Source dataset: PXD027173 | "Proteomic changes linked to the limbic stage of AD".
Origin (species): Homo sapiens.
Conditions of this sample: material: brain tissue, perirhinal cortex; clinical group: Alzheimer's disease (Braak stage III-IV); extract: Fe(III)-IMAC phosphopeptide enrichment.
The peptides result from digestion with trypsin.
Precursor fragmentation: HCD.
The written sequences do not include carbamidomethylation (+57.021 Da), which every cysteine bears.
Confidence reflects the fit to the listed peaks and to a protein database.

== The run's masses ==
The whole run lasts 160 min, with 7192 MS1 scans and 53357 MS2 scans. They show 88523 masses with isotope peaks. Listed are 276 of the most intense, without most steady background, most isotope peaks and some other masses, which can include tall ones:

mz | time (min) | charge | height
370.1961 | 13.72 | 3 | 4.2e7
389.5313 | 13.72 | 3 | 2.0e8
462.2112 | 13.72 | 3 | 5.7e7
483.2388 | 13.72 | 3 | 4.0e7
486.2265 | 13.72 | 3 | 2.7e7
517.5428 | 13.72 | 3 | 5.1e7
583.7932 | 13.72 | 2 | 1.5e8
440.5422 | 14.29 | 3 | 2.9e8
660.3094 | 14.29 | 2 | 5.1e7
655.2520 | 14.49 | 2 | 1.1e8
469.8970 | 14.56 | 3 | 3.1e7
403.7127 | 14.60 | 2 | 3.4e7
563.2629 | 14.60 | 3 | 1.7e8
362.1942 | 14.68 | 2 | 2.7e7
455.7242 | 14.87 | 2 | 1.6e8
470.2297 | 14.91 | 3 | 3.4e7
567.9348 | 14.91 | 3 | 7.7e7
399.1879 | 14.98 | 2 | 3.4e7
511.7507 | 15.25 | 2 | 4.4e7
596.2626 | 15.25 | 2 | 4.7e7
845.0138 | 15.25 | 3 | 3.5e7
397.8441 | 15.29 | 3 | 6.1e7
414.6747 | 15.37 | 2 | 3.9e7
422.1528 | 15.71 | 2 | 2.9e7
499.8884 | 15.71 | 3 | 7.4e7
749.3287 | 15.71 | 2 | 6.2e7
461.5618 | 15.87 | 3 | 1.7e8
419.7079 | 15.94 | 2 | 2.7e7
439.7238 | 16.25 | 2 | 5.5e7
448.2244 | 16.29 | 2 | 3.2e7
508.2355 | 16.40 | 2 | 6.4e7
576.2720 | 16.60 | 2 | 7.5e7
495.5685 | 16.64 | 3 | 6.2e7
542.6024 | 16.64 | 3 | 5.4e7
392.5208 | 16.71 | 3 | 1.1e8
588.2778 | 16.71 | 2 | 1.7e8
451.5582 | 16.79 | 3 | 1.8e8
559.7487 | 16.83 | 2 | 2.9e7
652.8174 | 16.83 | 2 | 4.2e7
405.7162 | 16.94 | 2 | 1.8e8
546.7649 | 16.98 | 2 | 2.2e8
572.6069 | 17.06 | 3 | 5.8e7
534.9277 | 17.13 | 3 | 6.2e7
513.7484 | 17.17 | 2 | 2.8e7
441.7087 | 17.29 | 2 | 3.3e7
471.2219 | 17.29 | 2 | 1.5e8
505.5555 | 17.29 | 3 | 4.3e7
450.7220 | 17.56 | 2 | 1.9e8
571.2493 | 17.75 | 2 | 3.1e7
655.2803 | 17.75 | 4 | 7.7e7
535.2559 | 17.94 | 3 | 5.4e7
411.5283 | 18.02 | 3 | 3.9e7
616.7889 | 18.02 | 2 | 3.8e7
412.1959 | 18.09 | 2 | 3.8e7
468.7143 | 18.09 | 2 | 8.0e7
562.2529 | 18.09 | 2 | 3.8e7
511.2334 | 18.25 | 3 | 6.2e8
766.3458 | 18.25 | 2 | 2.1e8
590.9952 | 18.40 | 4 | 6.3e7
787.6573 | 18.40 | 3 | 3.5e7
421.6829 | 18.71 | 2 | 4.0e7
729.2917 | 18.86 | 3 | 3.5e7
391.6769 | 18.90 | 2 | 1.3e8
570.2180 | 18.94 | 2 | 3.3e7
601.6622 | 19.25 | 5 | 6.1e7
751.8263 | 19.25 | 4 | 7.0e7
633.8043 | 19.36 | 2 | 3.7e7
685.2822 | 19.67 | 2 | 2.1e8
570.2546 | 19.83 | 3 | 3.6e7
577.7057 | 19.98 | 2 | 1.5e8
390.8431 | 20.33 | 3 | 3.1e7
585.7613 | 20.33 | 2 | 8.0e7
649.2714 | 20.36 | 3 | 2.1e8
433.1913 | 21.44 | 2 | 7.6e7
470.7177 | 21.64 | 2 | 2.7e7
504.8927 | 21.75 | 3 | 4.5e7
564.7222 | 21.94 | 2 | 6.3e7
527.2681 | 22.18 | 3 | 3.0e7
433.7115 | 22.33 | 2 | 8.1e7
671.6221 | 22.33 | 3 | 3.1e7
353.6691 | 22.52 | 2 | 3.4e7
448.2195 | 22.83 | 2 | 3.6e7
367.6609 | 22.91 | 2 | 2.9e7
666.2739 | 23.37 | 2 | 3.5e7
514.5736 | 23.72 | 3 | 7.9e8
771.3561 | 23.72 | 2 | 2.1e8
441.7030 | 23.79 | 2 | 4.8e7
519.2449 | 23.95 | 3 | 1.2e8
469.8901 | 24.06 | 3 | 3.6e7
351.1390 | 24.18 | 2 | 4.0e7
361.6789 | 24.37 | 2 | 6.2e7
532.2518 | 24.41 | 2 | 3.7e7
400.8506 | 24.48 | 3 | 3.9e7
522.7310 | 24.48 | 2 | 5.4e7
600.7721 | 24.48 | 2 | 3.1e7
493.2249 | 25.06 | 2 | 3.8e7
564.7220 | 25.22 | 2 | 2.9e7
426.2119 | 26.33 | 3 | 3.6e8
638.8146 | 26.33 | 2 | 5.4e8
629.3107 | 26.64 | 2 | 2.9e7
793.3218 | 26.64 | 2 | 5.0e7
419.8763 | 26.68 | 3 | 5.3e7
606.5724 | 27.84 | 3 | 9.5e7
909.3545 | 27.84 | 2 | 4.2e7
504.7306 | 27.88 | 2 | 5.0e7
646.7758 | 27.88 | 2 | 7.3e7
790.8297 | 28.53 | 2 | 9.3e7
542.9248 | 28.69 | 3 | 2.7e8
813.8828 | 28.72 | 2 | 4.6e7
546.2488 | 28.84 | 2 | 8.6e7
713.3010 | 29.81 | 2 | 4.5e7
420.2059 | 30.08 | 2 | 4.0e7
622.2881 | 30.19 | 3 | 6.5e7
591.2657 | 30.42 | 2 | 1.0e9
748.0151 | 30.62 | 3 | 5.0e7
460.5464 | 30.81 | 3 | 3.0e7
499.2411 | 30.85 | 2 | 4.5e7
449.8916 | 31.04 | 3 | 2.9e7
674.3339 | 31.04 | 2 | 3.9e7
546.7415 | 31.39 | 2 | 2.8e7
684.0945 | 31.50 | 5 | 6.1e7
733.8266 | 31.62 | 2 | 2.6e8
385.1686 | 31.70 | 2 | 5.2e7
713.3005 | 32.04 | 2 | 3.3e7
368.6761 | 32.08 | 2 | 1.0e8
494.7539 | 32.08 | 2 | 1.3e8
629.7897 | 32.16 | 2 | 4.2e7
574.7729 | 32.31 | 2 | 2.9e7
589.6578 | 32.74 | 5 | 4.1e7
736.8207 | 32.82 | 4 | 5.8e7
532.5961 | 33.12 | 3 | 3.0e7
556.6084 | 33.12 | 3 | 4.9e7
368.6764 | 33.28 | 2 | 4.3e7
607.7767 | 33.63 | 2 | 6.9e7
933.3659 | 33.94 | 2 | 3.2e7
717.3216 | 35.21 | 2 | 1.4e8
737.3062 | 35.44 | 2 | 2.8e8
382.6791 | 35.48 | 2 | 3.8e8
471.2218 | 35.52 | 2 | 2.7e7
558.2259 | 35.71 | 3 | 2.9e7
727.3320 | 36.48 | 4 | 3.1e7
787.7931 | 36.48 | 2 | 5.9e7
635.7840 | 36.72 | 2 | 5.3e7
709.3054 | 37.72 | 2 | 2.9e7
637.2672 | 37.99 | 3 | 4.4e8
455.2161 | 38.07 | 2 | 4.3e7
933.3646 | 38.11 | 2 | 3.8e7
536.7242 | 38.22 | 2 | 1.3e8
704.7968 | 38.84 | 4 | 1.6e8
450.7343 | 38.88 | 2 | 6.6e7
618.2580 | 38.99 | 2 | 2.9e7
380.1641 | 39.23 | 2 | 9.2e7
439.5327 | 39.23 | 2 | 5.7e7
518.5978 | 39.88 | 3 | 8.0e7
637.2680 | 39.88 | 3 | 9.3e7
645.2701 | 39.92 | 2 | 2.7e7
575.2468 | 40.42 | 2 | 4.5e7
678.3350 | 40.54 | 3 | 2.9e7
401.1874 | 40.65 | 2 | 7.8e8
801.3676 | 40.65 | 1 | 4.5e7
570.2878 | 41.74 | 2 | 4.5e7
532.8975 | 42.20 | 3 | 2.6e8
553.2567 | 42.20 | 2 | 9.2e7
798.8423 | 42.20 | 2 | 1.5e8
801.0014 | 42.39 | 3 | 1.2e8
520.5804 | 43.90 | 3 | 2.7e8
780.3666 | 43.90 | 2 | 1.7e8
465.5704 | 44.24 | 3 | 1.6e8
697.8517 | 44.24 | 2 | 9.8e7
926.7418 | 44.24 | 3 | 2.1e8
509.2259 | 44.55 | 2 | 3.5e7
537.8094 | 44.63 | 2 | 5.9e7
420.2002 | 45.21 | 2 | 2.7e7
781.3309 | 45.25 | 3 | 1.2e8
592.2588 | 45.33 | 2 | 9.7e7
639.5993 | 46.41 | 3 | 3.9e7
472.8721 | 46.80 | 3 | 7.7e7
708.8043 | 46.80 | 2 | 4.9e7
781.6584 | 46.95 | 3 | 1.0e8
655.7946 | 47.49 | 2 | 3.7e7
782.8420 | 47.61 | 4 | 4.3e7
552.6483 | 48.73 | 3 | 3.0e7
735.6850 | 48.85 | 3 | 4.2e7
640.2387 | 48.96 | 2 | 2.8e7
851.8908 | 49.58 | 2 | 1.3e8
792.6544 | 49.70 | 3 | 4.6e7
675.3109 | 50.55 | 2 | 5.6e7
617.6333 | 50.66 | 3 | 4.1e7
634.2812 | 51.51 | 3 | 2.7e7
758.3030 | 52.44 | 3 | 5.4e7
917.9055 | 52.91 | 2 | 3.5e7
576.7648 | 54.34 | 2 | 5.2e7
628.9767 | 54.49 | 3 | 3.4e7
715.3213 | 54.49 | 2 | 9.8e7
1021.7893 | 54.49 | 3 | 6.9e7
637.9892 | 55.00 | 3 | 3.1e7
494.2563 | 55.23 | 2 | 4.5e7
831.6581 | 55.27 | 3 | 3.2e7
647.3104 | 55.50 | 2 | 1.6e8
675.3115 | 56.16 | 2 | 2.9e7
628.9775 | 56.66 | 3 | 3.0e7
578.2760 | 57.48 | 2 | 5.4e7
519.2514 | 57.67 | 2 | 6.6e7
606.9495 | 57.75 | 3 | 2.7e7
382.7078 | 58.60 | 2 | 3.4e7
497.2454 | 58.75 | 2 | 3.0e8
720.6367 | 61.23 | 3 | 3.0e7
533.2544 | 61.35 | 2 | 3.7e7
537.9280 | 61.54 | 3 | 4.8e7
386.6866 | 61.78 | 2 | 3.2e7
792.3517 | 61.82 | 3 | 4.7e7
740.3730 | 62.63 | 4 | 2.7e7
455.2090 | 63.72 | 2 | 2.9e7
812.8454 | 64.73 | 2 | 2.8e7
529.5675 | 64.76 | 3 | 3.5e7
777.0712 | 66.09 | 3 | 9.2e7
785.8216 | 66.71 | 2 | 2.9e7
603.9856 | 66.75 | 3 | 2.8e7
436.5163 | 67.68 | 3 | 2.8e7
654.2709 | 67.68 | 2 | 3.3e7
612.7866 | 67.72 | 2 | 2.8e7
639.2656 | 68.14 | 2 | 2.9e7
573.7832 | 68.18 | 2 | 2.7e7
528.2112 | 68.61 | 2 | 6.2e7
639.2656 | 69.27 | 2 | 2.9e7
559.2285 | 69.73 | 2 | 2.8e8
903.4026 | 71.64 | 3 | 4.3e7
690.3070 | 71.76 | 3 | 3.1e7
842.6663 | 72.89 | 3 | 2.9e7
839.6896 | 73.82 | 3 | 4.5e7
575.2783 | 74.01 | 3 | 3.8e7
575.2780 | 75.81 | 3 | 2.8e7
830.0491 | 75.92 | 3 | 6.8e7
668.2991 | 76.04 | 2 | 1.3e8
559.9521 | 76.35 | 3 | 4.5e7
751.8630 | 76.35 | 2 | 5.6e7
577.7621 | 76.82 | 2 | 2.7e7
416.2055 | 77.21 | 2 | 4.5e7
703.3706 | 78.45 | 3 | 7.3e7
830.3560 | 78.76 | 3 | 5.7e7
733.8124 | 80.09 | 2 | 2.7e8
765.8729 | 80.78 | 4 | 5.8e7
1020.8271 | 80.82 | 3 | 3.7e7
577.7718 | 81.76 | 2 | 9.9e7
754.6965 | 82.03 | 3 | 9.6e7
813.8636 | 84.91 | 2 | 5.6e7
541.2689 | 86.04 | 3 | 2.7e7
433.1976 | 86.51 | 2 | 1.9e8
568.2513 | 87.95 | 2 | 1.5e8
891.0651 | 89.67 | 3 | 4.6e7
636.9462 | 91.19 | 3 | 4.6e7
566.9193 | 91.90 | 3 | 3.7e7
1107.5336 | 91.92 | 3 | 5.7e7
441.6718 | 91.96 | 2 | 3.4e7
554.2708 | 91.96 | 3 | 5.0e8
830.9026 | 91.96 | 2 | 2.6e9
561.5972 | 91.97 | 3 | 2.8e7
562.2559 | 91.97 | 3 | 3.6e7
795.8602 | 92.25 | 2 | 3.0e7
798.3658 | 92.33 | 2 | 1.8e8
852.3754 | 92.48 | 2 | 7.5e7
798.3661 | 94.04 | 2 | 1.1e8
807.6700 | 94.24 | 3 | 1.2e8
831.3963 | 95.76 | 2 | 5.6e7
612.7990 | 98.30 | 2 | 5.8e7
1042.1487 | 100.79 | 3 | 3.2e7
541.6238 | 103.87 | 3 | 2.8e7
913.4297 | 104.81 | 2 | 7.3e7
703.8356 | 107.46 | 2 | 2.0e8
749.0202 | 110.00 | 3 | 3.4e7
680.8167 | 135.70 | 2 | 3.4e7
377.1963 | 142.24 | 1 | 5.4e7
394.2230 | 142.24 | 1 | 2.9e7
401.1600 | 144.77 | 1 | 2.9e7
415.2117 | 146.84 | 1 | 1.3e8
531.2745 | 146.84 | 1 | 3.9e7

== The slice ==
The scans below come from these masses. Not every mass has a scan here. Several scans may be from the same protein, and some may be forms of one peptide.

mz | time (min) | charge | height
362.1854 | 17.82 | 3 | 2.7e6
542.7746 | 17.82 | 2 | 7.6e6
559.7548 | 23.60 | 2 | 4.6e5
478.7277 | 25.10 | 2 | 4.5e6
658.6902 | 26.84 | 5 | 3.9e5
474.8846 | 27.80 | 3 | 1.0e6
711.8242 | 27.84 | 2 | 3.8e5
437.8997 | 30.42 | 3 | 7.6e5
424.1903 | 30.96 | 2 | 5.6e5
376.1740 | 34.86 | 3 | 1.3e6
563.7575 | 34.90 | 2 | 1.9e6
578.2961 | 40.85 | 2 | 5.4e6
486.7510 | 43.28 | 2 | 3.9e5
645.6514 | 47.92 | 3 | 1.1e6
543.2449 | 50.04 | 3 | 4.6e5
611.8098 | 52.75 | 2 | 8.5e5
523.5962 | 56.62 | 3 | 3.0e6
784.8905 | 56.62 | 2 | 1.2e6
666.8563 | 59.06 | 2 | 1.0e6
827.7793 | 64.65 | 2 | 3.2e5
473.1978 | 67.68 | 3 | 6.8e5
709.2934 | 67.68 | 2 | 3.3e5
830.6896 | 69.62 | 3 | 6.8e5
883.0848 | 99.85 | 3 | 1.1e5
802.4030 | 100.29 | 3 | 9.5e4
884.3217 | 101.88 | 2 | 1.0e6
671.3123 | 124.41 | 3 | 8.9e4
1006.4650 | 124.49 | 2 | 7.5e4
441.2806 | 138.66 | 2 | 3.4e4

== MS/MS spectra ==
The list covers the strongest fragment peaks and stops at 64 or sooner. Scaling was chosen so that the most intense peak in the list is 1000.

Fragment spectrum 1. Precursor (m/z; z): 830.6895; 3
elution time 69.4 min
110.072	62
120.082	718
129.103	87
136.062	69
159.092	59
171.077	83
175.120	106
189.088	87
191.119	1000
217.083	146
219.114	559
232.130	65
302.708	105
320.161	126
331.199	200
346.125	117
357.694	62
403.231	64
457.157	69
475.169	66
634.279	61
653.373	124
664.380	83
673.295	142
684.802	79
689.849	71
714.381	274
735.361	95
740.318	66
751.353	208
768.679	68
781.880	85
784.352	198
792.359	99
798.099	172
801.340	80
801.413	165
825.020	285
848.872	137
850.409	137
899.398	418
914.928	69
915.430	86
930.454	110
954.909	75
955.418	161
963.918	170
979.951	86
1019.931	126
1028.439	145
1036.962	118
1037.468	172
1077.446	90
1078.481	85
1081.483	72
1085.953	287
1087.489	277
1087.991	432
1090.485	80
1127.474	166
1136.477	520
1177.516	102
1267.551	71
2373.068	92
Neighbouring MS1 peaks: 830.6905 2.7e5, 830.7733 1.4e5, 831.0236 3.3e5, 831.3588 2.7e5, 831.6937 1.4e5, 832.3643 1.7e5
Ions assigned:
120.082: Imm-F
129.103: y1-H2O
159.092: Imm-W
189.088: internal-TD-CO
191.119: a2
217.083: internal-TD
219.114: b2
320.161: b3
331.199: y3
346.125: internal-TDE
475.169: internal-TDEE
634.279: y11++
653.373: y6-H3PO4
684.802: y12++
735.361: y14-H3PO4++
740.318: y13-NH3++
751.353: y6
784.352: y14++
825.020: parent-NH3+++
848.872: y15++
850.409: y16-H3PO4++
899.398: y16++
914.928: y17-H3PO4++
915.430: y17-H3PO4++ iso1
954.909: y17-H2O++
955.418: y17-H2O++ iso1
963.918: y17++
1019.931: y18-NH3++
1028.439: y18++
1036.962: y19-H3PO4++
1037.468: y19-H3PO4++ iso1
1077.446: y19-NH3++
1081.483: y9
1085.953: y19++
1087.489: y20-H3PO4++
1087.991: y20-H3PO4++ iso1
1127.474: y20-H2O++
1136.477: y20++
1267.551: y11
Peptide matches:
1) AFTDEETEAQTGEGSWPRS(ph)PSK - 98%
Source protein: Dystrophia myotonica WD repeat-containing protein (DMWD, Q09019)

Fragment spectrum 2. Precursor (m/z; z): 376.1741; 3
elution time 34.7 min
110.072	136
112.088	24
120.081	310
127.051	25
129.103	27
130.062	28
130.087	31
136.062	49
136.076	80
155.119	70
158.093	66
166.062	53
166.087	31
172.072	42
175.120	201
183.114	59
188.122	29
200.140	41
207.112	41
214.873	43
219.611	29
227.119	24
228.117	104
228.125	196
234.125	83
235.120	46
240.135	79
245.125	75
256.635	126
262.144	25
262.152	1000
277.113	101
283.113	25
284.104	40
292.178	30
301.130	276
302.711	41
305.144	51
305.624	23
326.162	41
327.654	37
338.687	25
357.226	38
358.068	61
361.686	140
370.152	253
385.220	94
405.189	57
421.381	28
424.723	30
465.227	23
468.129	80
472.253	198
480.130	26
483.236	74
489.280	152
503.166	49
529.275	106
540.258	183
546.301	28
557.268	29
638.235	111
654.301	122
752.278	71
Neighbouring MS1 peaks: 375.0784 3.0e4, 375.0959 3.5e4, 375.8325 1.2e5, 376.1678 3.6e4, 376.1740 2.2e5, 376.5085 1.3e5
Ions assigned:
110.072: Imm-H
112.088: Imm-R-NH3
136.076: Imm-Y
158.093: y1-NH3
172.072: internal-GN
175.120: y1
188.122: y3++
245.125: y2-NH3
262.152: y2
301.130: b2
327.654: b6-H3PO4++
357.226: y3-H2O
370.152: b3-H3PO4
468.129: b3
472.253: y4-NH3
483.236: b4-H3PO4
489.280: y4
529.275: y5-NH3
540.258: b5-H3PO4
546.301: y5
638.235: b5
654.301: b6-H3PO4
752.278: b6
Peptide matches:
1) YHS(ph)LGNISR - 99%
Source protein: Dystrophia myotonica WD repeat-containing protein (DMWD, Q09019)

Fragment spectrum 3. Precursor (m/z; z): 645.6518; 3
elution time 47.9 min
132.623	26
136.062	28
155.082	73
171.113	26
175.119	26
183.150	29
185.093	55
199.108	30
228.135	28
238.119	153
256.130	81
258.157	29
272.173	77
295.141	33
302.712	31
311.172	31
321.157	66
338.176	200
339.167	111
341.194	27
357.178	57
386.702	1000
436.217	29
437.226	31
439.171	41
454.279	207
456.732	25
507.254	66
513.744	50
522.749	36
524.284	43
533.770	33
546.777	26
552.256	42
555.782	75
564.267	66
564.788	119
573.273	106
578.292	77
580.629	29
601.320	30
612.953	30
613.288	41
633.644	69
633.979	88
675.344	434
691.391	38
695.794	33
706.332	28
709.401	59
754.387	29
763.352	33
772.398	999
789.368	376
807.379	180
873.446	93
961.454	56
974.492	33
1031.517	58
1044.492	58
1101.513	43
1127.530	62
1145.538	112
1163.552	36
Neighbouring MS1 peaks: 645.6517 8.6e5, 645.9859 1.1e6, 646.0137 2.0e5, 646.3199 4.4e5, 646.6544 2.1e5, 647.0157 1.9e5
Ions assigned:
155.082: internal-PG
171.113: internal-TP-CO
175.119: y1
199.108: internal-TP
238.119: internal-PGT-H2O
256.130: internal-PGT
258.157: b2
338.176: y7++
341.194: b3-H3PO4
357.178: internal-TPGT
386.702: y8++
436.217: y4
437.226: y9++
439.171: b3
454.279: b4-H3PO4
507.254: y5
522.749: b10-H2O++
552.256: b4
555.782: y12-H2O++
564.788: y12++
573.273: b11-H2O++
578.292: y6
675.344: y7
706.332: b6
709.401: b7-H3PO4
754.387: y8-H2O
772.398: y8
789.368: b7-H2O
807.379: b7
873.446: y9
961.454: b9
974.492: y10
1031.517: y11
1044.492: b10-H2O
1145.538: b11-H2O
1163.552: b11
Peptide matches:
1) TRT(ph)LPGTPGTTPPAASSSR - 95%
2) T(ph)RTLPGTPGTTPPAASSSR - 5%
Source protein: Dystrophia myotonica WD repeat-containing protein (DMWD, Q09019)

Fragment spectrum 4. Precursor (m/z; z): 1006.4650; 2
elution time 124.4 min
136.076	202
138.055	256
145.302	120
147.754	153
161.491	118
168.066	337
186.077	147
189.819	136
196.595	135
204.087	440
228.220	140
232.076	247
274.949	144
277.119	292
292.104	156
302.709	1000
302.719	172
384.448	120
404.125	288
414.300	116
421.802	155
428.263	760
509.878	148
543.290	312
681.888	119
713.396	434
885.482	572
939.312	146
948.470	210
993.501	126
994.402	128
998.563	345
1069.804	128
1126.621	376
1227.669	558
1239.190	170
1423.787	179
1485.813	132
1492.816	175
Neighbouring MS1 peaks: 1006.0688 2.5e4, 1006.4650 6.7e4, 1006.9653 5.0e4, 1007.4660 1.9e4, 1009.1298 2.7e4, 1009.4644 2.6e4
Ions assigned:
232.076: b2
404.125: b4
428.263: y4
543.290: y5
713.396: y7
885.482: y9
998.563: y10
1126.621: y11
1227.669: y12
1423.787: y14-H3PO4
Peptide matches:
1) ACGDST(ph)LTQITAGLDPVGR - 65%
2) ACGDS(ph)TLTQITAGLDPVGR - 35%
Source protein: Guanine nucleotide-binding protein G(I)/G(S)/G(T) subunit beta-2 (GNB2, P62879)

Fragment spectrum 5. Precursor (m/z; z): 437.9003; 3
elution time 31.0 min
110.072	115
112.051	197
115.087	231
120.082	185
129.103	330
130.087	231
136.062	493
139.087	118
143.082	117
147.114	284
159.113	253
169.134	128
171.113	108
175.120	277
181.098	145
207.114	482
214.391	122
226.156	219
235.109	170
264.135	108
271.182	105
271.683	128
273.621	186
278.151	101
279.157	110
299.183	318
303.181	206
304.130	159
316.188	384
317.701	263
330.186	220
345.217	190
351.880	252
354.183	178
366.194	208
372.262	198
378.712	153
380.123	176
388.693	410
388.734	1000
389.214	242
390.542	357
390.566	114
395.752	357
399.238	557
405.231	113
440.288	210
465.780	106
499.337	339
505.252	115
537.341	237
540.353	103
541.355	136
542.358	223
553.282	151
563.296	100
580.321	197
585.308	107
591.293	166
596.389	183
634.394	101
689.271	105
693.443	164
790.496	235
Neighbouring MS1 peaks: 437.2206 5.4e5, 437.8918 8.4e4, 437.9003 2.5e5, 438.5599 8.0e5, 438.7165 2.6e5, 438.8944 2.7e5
Ions assigned:
115.087: a2
143.082: b2
175.120: y1
390.542: y10+++
395.752: y7++
499.337: y4
585.308: y10++
596.389: y5
693.443: y6
790.496: y7
Peptide matches:
1) AAPTT(ph)PPPPVKR - 60%
2) AAPT(ph)TPPPPVKR - 30%
Source protein: NCK-interacting protein with SH3 domain (NCKIPSD, Q9NZQ3)

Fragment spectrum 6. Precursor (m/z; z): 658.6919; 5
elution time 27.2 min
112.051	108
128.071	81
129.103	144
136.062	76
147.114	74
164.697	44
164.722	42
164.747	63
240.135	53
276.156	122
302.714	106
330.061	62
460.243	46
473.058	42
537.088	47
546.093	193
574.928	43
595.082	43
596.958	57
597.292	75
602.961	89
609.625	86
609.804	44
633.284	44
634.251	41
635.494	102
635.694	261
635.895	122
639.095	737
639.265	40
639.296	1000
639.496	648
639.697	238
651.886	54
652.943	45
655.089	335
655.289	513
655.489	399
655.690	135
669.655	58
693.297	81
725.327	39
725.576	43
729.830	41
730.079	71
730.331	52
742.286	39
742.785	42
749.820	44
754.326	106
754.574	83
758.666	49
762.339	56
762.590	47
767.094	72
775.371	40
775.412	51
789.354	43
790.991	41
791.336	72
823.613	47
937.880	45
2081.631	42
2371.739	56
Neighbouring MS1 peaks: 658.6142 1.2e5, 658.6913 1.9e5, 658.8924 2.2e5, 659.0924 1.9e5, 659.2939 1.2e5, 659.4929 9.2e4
Ions assigned: -
Peptide matches: no reliable match

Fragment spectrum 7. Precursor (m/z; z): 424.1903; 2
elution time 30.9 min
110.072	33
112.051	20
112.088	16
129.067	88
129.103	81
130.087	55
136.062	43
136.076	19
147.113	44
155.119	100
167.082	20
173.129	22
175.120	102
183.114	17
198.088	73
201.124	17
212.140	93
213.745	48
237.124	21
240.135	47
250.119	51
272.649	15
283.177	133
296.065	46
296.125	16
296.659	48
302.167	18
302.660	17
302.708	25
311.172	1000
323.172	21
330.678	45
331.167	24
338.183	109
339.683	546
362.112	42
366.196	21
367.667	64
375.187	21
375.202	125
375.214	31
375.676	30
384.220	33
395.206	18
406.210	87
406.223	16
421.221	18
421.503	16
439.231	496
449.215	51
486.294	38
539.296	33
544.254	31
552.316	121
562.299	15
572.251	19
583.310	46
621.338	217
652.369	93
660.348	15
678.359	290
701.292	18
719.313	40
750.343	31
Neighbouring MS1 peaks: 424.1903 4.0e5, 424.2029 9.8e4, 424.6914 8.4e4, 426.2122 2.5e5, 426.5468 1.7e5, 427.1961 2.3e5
Ions assigned:
112.088: Imm-R-NH3
129.067: b2
136.076: Imm-Y
175.120: y1
198.088: b3-H3PO4
296.065: b3
311.172: b4-H3PO4
338.183: y2
339.683: y6-H3PO4++
375.202: parent-H3PO4++
421.221: y3-H2O
439.231: y3
552.316: y4
621.338: y5-H3PO4
678.359: y6-H3PO4
719.313: y5
Peptide matches:
1) AGS(ph)ITYR - 99%
Source protein: Dystrophia myotonica WD repeat-containing protein (DMWD, Q09019)

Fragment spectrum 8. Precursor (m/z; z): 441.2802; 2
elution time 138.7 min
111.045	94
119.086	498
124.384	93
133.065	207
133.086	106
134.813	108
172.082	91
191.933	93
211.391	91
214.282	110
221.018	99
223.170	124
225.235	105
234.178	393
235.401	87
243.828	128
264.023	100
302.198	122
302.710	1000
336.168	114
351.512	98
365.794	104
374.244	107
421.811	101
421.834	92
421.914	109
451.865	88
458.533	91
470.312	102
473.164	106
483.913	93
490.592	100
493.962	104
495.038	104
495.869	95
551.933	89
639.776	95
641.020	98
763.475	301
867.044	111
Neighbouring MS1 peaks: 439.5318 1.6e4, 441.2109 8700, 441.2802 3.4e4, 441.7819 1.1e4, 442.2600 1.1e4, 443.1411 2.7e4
Ions assigned: -
Peptide matches: unidentified

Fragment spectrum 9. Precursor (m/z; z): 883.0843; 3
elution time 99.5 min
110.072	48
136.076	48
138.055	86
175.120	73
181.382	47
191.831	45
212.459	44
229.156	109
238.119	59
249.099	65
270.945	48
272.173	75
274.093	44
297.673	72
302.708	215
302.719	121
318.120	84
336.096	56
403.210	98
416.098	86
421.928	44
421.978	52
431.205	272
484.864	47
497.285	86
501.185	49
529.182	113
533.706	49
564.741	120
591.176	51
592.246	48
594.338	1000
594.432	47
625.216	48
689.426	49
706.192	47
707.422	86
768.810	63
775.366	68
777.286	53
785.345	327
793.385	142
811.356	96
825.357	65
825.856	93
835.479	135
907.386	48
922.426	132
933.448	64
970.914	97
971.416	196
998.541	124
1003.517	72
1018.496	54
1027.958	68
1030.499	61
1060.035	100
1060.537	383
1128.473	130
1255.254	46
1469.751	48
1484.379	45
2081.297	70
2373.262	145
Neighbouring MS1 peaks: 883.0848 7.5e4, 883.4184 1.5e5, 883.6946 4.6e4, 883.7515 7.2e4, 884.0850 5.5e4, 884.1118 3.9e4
Ions assigned:
110.072: Imm-H
136.076: Imm-Y
175.120: y1
249.099: b2
272.173: y2
297.673: y5++
318.120: b3-H3PO4
416.098: b3
431.205: b4-H3PO4
497.285: y4
501.185: a4
529.182: b4
533.706: b9++
594.338: y5
707.422: y6
768.810: b15++
825.357: b16++
825.856: b16++ iso1
835.479: y7
970.914: b18++
971.416: b18++ iso1
998.541: y8
1060.035: y20++
Peptide matches:
1) (pyro)-QHS(ph)LPSSEHLGADGGLYQIPPQPR - 99%
Source protein: a variant or close relative of NCK-interacting protein with SH3 domain (NCKIPSD, Q9NZQ3)

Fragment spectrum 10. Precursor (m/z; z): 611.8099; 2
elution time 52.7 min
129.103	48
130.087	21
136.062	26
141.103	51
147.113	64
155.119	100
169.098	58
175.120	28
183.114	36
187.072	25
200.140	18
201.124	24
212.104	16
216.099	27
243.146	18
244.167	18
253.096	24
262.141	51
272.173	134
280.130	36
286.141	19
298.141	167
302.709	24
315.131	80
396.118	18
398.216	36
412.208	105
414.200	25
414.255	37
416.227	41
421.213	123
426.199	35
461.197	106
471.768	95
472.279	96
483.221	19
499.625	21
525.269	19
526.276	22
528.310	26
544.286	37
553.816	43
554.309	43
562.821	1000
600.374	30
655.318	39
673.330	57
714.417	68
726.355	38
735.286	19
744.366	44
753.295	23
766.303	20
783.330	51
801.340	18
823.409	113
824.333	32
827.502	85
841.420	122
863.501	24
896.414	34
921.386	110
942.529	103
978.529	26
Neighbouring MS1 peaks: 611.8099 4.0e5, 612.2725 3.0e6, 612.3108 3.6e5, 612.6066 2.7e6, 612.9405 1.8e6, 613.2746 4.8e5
Ions assigned:
129.103: y1-H2O
130.087: y1-NH3
147.113: y1
183.114: b2-H3PO4
243.146: internal-NK
253.096: a2
262.141: y2
298.141: b3-H3PO4
396.118: b3
414.255: y7++
471.768: y8++
472.279: y4
525.269: b5-H3PO4
528.310: y9++
562.821: parent-H3PO4++
600.374: y5
714.417: y6
827.502: y7
863.501: b8-H3PO4
942.529: y8
978.529: b9-H3PO4
Peptide matches:
1) S(ph)IDLNKPIDK - 99%
Source protein: Dystrophia myotonica WD repeat-containing protein (DMWD, Q09019)

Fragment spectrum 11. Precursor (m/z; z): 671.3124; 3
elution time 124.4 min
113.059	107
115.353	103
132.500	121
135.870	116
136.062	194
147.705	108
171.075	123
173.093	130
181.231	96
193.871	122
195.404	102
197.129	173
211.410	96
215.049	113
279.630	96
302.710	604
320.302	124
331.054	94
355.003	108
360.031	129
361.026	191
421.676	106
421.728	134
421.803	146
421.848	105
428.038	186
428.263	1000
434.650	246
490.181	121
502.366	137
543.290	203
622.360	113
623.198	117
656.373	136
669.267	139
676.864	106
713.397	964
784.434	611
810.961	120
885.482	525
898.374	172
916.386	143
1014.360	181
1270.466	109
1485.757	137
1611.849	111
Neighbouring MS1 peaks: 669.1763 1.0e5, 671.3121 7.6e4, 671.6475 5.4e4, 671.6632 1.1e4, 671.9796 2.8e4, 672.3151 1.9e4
Ions assigned:
173.093: internal-TA
197.129: internal-PV
428.263: y4
543.290: y5
656.373: y6
713.397: y7
784.434: y8
885.482: y9
916.386: b9-H3PO4
1014.360: b9
Peptide matches:
1) ACGDS(ph)TLTQITAGLDPVGR - 45%
2) ACGDST(ph)LTQITAGLDPVGR - 25%
3) ACGDSTLT(ph)QITAGLDPVGR - 15%
Source protein: Guanine nucleotide-binding protein G(I)/G(S)/G(T) subunit beta-2 (GNB2, P62879)

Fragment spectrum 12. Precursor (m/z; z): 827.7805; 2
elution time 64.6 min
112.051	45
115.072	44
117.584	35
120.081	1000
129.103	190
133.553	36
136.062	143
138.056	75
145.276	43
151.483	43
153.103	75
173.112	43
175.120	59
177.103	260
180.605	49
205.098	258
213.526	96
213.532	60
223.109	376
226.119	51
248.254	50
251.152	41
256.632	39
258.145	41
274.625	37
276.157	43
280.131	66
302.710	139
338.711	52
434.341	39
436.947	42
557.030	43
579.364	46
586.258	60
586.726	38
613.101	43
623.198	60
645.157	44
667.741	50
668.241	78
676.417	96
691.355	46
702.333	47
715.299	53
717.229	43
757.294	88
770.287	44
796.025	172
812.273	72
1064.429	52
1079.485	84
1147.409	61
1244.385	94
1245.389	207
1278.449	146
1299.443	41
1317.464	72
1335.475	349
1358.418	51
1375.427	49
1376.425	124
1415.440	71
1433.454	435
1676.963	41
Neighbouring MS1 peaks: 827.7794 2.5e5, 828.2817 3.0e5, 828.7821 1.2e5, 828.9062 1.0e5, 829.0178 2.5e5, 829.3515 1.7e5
Ions assigned:
120.081: Imm-F
205.098: y2-H2O
223.109: y2
258.145: b2
280.131: y3
667.741: b12-H3PO4++
668.241: b12-H3PO4++ iso1
812.273: b6
1244.385: b10
1299.443: y12-H3PO4
1375.427: b11
Peptide matches:
1) KEES(ph)EESDDDMGFG - 75%
Source protein: Large ribosomal subunit protein P2 (RPLP2, P05387) (or a close relative), if the peptide is right

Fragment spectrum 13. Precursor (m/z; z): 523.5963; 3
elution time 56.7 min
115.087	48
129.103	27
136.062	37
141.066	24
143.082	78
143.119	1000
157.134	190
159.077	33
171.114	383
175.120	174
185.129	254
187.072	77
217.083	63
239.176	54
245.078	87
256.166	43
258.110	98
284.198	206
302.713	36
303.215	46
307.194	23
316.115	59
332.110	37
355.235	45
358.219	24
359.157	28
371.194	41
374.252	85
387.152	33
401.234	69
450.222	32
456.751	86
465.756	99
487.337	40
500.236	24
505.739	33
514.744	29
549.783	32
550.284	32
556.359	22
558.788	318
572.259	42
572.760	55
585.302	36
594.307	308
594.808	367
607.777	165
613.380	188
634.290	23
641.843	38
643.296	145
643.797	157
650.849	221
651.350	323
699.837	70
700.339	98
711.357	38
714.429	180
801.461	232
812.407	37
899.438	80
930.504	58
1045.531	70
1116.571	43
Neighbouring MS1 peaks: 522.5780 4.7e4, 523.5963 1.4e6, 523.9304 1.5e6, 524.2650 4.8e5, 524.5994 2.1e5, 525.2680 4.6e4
Ions assigned:
115.087: internal-AA-CO
141.066: internal-TG-H2O
143.082: internal-AA
143.119: a2
157.134: internal-LA-CO
159.077: internal-TG
171.114: b2
175.120: y1
185.129: internal-LA
187.072: internal-AD
217.083: internal-ES
245.078: internal-DE
256.166: internal-LAA
258.110: internal-AAD
284.198: b3
303.215: y2
307.194: y6-H3PO4++
316.115: internal-ADE
332.110: internal-DES
355.235: b4
371.194: internal-LAAD
374.252: y3
387.152: internal-AADE
401.234: y8-H3PO4++
450.222: y8++
465.756: y9-H3PO4++
487.337: y4
505.739: y9-H2O++
514.744: y9++
556.359: y5-H3PO4
558.788: y11-H3PO4++
572.259: y10++
572.760: y10++ iso1
594.307: y12-H3PO4++
594.808: y12-H3PO4++ iso1
607.777: y11++
613.380: y6-H3PO4
634.290: y12-H2O++
643.296: y12++
643.797: y12++ iso1
650.849: y13-H3PO4++
651.350: y13-H3PO4++ iso1
699.837: y13++
700.339: y13++ iso1
711.357: y6
714.429: y7-H3PO4
801.461: y8-H3PO4
812.407: y7
899.438: y8
930.504: y9-H3PO4
1045.531: y10-H3PO4
1116.571: y11-H3PO4
Peptide matches:
1) GILAADESTGS(ph)IAKR - 99%
Source protein: Fructose-bisphosphate aldolase A (ALDOA, P04075)

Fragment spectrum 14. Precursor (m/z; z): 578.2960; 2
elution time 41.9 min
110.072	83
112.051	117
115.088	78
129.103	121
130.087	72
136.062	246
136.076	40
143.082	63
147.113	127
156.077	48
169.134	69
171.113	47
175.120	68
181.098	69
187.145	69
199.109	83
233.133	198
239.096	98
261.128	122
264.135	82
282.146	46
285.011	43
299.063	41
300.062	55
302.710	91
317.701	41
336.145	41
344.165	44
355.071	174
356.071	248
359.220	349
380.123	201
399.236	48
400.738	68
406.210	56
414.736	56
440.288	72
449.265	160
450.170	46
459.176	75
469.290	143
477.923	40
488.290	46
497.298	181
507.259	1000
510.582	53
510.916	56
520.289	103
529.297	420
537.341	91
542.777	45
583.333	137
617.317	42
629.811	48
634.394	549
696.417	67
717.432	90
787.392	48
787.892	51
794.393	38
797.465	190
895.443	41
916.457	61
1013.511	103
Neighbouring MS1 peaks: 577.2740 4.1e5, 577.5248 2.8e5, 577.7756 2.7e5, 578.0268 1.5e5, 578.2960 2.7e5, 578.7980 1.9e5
Ions assigned:
115.088: a2
129.103: y1-H2O
130.087: y1-NH3
143.082: b2
147.113: y1
171.113: internal-PT-CO
181.098: internal-PT-H2O
199.109: internal-PT
317.701: y6++
359.220: y7-H3PO4++
380.123: internal-PTT(ph)
440.288: y4
488.290: internal-PPPPV
507.259: y9++
537.341: y5
542.777: y10++
634.394: y6
717.432: y7-H3PO4
916.457: y8
1013.511: y9
Peptide matches:
1) AAPTT(ph)PPPPVK - 98%
Source protein: NCK-interacting protein with SH3 domain (NCKIPSD, Q9NZQ3)

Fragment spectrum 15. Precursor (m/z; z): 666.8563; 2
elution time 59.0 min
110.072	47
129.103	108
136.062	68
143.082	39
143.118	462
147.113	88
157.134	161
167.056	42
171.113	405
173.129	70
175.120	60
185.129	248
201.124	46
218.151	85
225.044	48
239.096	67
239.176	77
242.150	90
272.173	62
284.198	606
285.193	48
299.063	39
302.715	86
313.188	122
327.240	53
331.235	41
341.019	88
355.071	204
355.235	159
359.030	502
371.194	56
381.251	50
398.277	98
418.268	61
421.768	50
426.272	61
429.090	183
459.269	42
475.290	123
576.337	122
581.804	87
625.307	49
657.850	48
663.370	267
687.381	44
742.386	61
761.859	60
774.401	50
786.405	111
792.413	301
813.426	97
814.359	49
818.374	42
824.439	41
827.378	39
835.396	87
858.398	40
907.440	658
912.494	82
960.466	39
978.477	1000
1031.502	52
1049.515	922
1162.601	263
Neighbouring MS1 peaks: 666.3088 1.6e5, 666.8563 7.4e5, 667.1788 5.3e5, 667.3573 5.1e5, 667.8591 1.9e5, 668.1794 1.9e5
Relative to scan 13, this peptide measures about 236.07 Da lighter. Shared peaks include scan 13's b2, b3 and b4. Moved by the same mass, divided by the ion's charge: scan 13's y6 to 475.290 (y5 here), y7 to 576.337 (y6 here), y8 to 663.370 (y7 here), y13++ to 581.804 (y12++ here).
Ions assigned:
129.103: y1-H2O
143.082: internal-AA
143.118: a2
147.113: y1
157.134: internal-LA-CO
171.113: b2
185.129: internal-LA
201.124: y2-NH3
218.151: y2
284.198: b3
327.240: a4
331.235: y3
355.235: b4
371.194: internal-LAAD
398.277: a5
418.268: y4
426.272: b5
475.290: y5
576.337: y6
581.804: y12++
657.850: parent-H2O++
663.370: y7
774.401: y8-H2O
792.413: y8
907.440: y9
960.466: y10-H2O
978.477: y10
1031.502: y11-H2O
1049.515: y11
1162.601: y12
Peptide matches:
1) GILAADESTGSIAK - 99%
Source protein: Fructose-bisphosphate aldolase A (ALDOA, P04075)

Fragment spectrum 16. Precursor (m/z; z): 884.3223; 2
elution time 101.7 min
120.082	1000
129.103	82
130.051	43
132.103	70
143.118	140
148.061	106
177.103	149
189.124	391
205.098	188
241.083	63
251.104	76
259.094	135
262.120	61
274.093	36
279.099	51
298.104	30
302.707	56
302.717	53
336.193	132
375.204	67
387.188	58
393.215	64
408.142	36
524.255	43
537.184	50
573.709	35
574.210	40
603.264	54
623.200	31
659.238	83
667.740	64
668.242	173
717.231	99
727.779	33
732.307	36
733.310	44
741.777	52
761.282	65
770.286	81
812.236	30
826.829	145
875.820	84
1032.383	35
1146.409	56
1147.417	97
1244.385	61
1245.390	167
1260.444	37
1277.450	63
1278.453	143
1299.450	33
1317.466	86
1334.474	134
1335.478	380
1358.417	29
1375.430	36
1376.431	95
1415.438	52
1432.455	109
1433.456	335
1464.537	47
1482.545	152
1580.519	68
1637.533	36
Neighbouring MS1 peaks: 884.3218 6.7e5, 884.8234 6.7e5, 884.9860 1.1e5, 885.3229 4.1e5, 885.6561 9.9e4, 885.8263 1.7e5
Ions assigned:
120.082: Imm-F
132.103: y1
189.124: y2
262.120: internal-GFG
336.193: y3
375.204: y4-H2O
387.188: b3
393.215: y4
524.255: y5
573.709: b10-H3PO4++
574.210: b10-H3PO4++ iso1
603.264: b5
667.740: b12-H3PO4++
732.307: b6
1146.409: b10-H3PO4
1244.385: b10
1277.450: b11-H3PO4
1334.474: b12-H3PO4
1375.430: b11
1432.455: b12
Peptide matches:
1) KEESEES(ph)DDDMGFGL - 99%
Source protein: Large ribosomal subunit protein P2 (RPLP2, P05387) (or a close relative)

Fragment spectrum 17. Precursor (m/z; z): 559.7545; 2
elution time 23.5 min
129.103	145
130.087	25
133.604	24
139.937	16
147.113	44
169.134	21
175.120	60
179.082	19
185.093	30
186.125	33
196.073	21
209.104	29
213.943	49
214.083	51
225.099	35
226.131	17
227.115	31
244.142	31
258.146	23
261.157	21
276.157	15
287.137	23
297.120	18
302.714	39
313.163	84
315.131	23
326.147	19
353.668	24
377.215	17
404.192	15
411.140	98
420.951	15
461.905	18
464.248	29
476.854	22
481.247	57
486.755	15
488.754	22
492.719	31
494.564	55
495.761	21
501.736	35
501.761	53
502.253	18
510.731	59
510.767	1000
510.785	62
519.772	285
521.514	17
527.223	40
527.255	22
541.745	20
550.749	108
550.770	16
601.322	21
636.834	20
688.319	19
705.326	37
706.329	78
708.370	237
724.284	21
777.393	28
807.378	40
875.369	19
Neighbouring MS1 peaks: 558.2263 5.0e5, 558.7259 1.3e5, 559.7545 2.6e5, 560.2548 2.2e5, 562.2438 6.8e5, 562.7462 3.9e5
Ions assigned:
175.120: y1
226.131: b2-H2O
227.115: b2-NH3
244.142: b2
313.163: b3-H3PO4
377.215: y3
411.140: b3
464.248: y4
510.767: parent-H3PO4++
550.749: parent-H2O++
708.370: y6
724.284: b6-H2O
777.393: y7-H3PO4
875.369: y7
Peptide matches:
1) SRS(ph)PFSTTR - 99%
Source protein: E3 ubiquitin-protein ligase Praja-1 (PJA1, Q8NG27)

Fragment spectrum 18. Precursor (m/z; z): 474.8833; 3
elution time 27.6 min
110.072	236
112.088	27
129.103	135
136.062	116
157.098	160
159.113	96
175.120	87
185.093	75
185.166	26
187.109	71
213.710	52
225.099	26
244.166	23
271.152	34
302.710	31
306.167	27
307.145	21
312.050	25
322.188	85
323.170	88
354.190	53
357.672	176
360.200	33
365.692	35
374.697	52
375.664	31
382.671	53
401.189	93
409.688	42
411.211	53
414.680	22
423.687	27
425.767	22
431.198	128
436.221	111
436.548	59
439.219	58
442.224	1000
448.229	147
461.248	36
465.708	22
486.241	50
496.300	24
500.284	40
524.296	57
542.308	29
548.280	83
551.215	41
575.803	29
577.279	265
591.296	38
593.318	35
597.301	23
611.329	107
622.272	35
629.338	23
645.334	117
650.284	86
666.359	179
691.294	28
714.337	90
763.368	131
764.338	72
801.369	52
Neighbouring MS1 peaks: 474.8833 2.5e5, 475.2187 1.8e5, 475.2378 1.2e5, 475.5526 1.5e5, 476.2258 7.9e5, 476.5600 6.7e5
Ions assigned:
110.072: Imm-H
112.088: Imm-R-NH3
175.120: y1
225.099: internal-SH
271.152: b2
306.167: b6-H3PO4++
354.190: b3-H3PO4
357.672: y5++
374.697: b7-H3PO4++
401.189: y6++
411.211: b4-H3PO4
414.680: b7-H2O++
423.687: b7++
439.219: b8-H3PO4++
442.224: parent-H3PO4+++
486.241: y8++
524.296: b5-H3PO4
577.279: y4
611.329: b6-H3PO4
622.272: b5
691.294: b6-H2O
714.337: y5
801.369: y6
Peptide matches:
1) RNT(ph)GLSHELCR - 99%
Source protein: NCK-interacting protein with SH3 domain (NCKIPSD, Q9NZQ3)

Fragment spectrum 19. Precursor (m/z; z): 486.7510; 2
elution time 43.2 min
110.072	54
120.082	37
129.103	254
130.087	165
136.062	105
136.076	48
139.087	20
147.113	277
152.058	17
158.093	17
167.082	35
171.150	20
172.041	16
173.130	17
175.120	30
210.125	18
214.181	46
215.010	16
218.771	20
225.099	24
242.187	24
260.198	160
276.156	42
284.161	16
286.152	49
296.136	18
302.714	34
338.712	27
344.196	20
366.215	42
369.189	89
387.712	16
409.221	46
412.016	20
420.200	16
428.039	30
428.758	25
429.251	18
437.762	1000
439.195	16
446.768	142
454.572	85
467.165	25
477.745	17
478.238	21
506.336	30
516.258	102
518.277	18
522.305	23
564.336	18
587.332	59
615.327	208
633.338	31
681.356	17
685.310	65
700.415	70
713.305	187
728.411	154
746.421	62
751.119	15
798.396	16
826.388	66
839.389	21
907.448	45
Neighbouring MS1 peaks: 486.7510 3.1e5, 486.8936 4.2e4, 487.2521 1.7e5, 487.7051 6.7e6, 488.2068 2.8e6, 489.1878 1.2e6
Ions assigned:
120.082: Imm-F
129.103: y1-H2O
130.087: y1-NH3
147.113: y1
242.187: y2-H2O
260.198: y2
286.152: b2
369.189: b3-H3PO4
437.762: parent-H3PO4++
467.165: b3
477.745: parent-H2O++
478.238: parent-NH3++
506.336: y4
516.258: b4-H3PO4
615.327: b5-H3PO4
685.310: a5
713.305: b5
728.411: b6-H3PO4
798.396: a6
826.388: b6
Peptide matches:
1) RET(ph)FVLK - 99%
Source protein: Isoform A of Proline/serine-rich coiled-coil protein 1 (PSRC1, Q6PGN9-2) (or a close relative)

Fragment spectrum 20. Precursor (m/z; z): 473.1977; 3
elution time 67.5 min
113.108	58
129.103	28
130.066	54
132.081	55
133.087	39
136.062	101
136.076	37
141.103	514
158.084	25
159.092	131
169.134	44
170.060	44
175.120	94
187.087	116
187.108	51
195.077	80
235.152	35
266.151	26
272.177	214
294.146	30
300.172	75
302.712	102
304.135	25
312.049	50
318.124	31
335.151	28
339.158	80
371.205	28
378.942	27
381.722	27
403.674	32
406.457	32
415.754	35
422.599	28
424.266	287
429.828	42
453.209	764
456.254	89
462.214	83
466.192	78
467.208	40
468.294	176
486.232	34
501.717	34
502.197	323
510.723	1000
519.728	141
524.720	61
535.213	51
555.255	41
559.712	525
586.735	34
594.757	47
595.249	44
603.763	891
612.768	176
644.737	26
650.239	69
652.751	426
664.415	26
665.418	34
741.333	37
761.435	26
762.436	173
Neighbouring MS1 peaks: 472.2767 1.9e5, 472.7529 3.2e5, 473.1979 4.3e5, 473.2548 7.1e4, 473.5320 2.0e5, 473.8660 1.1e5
Ions assigned:
159.092: Imm-W
175.120: y1
272.177: a2
300.172: b2
318.124: y2-NH3
335.151: y2
371.205: internal-DVR
403.674: y6-H3PO4++
453.209: y7-H3PO4++
466.192: y3
486.232: internal-DVRD
502.197: y7++
510.723: y8-H3PO4++
535.213: y4-H3PO4
559.712: y8++
603.763: y9-H3PO4++
650.239: y5-H3PO4
652.751: y9++
Peptide matches:
1) LWDVRDS(ph)MCR - 99%
Source protein: Guanine nucleotide-binding protein G(I)/G(S)/G(T) subunit beta-2 (GNB2, P62879)

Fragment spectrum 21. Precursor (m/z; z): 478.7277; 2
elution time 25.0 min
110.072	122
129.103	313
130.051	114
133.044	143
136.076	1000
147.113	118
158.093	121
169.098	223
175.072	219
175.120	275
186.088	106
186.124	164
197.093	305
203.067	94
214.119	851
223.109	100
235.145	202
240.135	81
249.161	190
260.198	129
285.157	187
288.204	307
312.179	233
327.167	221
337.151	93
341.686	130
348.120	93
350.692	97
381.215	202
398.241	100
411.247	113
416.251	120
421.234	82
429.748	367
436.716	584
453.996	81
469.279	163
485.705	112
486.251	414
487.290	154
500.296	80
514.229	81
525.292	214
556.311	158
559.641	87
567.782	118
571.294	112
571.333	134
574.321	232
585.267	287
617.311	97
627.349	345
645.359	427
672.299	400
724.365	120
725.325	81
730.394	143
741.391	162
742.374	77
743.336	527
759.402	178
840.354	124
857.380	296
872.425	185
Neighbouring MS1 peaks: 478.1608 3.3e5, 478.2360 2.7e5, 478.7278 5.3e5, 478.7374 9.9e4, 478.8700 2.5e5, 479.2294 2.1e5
Ions assigned:
129.103: y1-H2O
147.113: y1
186.124: a2
197.093: b2-NH3
214.119: b2
260.198: y2
285.157: b3
416.251: y4-H3PO4
487.290: y5-H3PO4
514.229: y4
574.321: y6-H3PO4
585.267: y5
645.359: y7-H3PO4
672.299: y6
725.325: y7-H2O
743.336: y7
759.402: y8-H3PO4
840.354: y8-NH3
857.380: y8
Peptide matches:
1) VNASASS(ph)LK - 65%
2) VNASAS(ph)SLK - 30%
Source protein: Fascin (FSCN1, Q16658)

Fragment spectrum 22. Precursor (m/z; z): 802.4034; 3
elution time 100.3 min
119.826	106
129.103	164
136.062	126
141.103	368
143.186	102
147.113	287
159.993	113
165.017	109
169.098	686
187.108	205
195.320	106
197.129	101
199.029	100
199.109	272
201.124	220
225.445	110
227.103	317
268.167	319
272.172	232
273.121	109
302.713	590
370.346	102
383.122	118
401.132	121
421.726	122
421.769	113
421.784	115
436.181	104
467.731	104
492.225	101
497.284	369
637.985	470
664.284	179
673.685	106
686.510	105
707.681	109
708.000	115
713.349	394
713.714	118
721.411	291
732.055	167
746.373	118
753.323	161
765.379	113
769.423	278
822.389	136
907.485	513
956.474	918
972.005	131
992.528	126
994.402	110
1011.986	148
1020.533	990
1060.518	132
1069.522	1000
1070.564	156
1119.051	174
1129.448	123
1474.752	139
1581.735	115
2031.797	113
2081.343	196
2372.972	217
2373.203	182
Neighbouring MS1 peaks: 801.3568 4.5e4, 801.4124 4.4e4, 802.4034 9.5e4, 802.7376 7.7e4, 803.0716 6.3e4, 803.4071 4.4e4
Ions assigned:
141.103: a2
169.098: b2
197.129: internal-PV
199.109: internal-PE-CO
201.124: internal-LS
227.103: internal-PE
268.167: b3
272.172: y2
497.284: y4
664.284: y5
713.349: y19+++
746.373: y20+++
765.379: y13++
907.485: y17-H3PO4++
956.474: y17++
972.005: y18-H3PO4++
1011.986: y18-H2O++
1020.533: y19-H3PO4++
1060.518: y19-H2O++
1069.522: y19++
1119.051: y20++
Peptide matches:
1) APVPEPGLDLSLSPRPDS(ph)PQPR - 90%
Source protein: Protein phosphatase 1 regulatory subunit 35 (PPP1R35, Q8TAP8)

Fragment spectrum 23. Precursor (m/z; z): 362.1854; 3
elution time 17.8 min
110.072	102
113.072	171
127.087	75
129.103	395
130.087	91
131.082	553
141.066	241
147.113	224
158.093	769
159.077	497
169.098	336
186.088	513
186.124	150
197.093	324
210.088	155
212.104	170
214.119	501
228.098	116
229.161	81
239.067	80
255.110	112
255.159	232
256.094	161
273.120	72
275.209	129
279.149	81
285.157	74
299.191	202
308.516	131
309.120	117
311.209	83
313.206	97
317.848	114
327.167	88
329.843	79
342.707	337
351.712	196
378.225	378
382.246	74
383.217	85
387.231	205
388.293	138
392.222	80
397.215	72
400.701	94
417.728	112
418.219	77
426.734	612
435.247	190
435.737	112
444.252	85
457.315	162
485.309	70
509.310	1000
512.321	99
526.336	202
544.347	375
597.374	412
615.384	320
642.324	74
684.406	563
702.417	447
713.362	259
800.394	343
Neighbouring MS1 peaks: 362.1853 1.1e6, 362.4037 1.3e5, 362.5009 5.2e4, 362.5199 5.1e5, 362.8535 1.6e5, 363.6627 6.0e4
Ions assigned:
129.103: y1-H2O
130.087: y1-NH3
147.113: y1
186.124: a2
197.093: b2-NH3
214.119: b2
229.161: y4-H3PO4++
255.110: internal-NAS-H2O
273.120: internal-NAS
275.209: y2
285.157: b3
351.712: y7-H3PO4++
387.231: y8-H3PO4++
388.293: y3
400.701: y7++
444.252: y9-H3PO4++
457.315: y4-H3PO4
544.347: y5-H3PO4
615.384: y6-H3PO4
642.324: y5
702.417: y7-H3PO4
713.362: y6
800.394: y7
Peptide matches:
1) VNASASS(ph)LKK - 95%
Source protein: Fascin (FSCN1, Q16658)

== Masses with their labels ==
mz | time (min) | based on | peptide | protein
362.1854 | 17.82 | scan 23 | VNASASS(ph)LKK | FSCN1
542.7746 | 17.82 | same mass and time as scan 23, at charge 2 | VNASASS(ph)LKK | FSCN1
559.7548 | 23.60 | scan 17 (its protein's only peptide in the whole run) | SRS(ph)PFSTTR | PJA1 (rests on one peptide)
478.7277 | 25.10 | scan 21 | VNASASS(ph)LK (site uncertain) | FSCN1
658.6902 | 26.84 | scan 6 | unknown | -
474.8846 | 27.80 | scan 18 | RNT(ph)GLSHELCR | NCKIPSD
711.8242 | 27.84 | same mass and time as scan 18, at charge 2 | RNT(ph)GLSHELCR | NCKIPSD
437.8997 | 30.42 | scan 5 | AAPTT(ph)PPPPVKR (site uncertain) | NCKIPSD
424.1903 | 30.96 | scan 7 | AGS(ph)ITYR | DMWD
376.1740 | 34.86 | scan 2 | YHS(ph)LGNISR | DMWD
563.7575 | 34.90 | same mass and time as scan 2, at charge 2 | YHS(ph)LGNISR | DMWD
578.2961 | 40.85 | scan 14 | AAPTT(ph)PPPPVK | NCKIPSD
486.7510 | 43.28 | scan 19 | RET(ph)FVLK | PSRC1 (or a close relative)
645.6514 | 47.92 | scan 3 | TRT(ph)LPGTPGTTPPAASSSR (site uncertain) | DMWD
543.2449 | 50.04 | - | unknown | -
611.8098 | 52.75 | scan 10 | S(ph)IDLNKPIDK | DMWD
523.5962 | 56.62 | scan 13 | GILAADESTGS(ph)IAKR | ALDOA
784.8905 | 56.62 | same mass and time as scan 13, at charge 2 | GILAADESTGS(ph)IAKR | ALDOA
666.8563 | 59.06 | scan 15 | GILAADESTGSIAK | ALDOA
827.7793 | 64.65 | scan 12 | KEES(ph)EESDDDMGFG (uncertain) | RPLP2 (or a close relative), if the peptide is right
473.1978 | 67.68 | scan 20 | LWDVRDS(ph)MCR | GNB2
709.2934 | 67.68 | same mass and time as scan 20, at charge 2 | LWDVRDS(ph)MCR | GNB2
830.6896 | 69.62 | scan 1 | AFTDEETEAQTGEGSWPRS(ph)PSK | DMWD
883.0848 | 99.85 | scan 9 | (pyro)-QHS(ph)LPSSEHLGADGGLYQIPPQPR | a variant or close relative of NCKIPSD
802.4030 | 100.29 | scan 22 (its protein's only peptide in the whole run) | APVPEPGLDLSLSPRPDS(ph)PQPR | PPP1R35 (rests on one peptide)
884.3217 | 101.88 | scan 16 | KEESEES(ph)DDDMGFGL | RPLP2 (or a close relative)
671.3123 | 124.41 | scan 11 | ACGDS(ph)TLTQITAGLDPVGR (site uncertain) | GNB2
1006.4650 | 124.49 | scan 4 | ACGDST(ph)LTQITAGLDPVGR (site uncertain) | GNB2
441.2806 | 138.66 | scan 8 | unknown | -

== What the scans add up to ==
- Scans 1, 2, 3, 7 and 10: 5 peptides of Dystrophia myotonica WD repeat-containing protein (DMWD, Q09019). These scans cover residues 148-157, 424-430, 459-477, 543-551 and 634-655 of its 674 residues.
- Scans 4, 11 and 20: 2 peptides of Guanine nucleotide-binding protein G(I)/G(S)/G(T) subunit beta-2 (GNB2, P62879). These scans cover residues 24-42 and 210-219 of its 340 residues.
- Scans 5, 9, 14 and 18: 4 peptides of NCK-interacting protein with SH3 domain (NCKIPSD, Q9NZQ3) or of its close relatives.
- Scans 13 and 15: 2 peptides of Fructose-bisphosphate aldolase A (ALDOA, P04075). These scans cover residues 29-43 of its 364 residues.
- Scans 21 and 23: 2 peptides of Fascin (FSCN1, Q16658). These scans cover residues 33-42 of its 493 residues.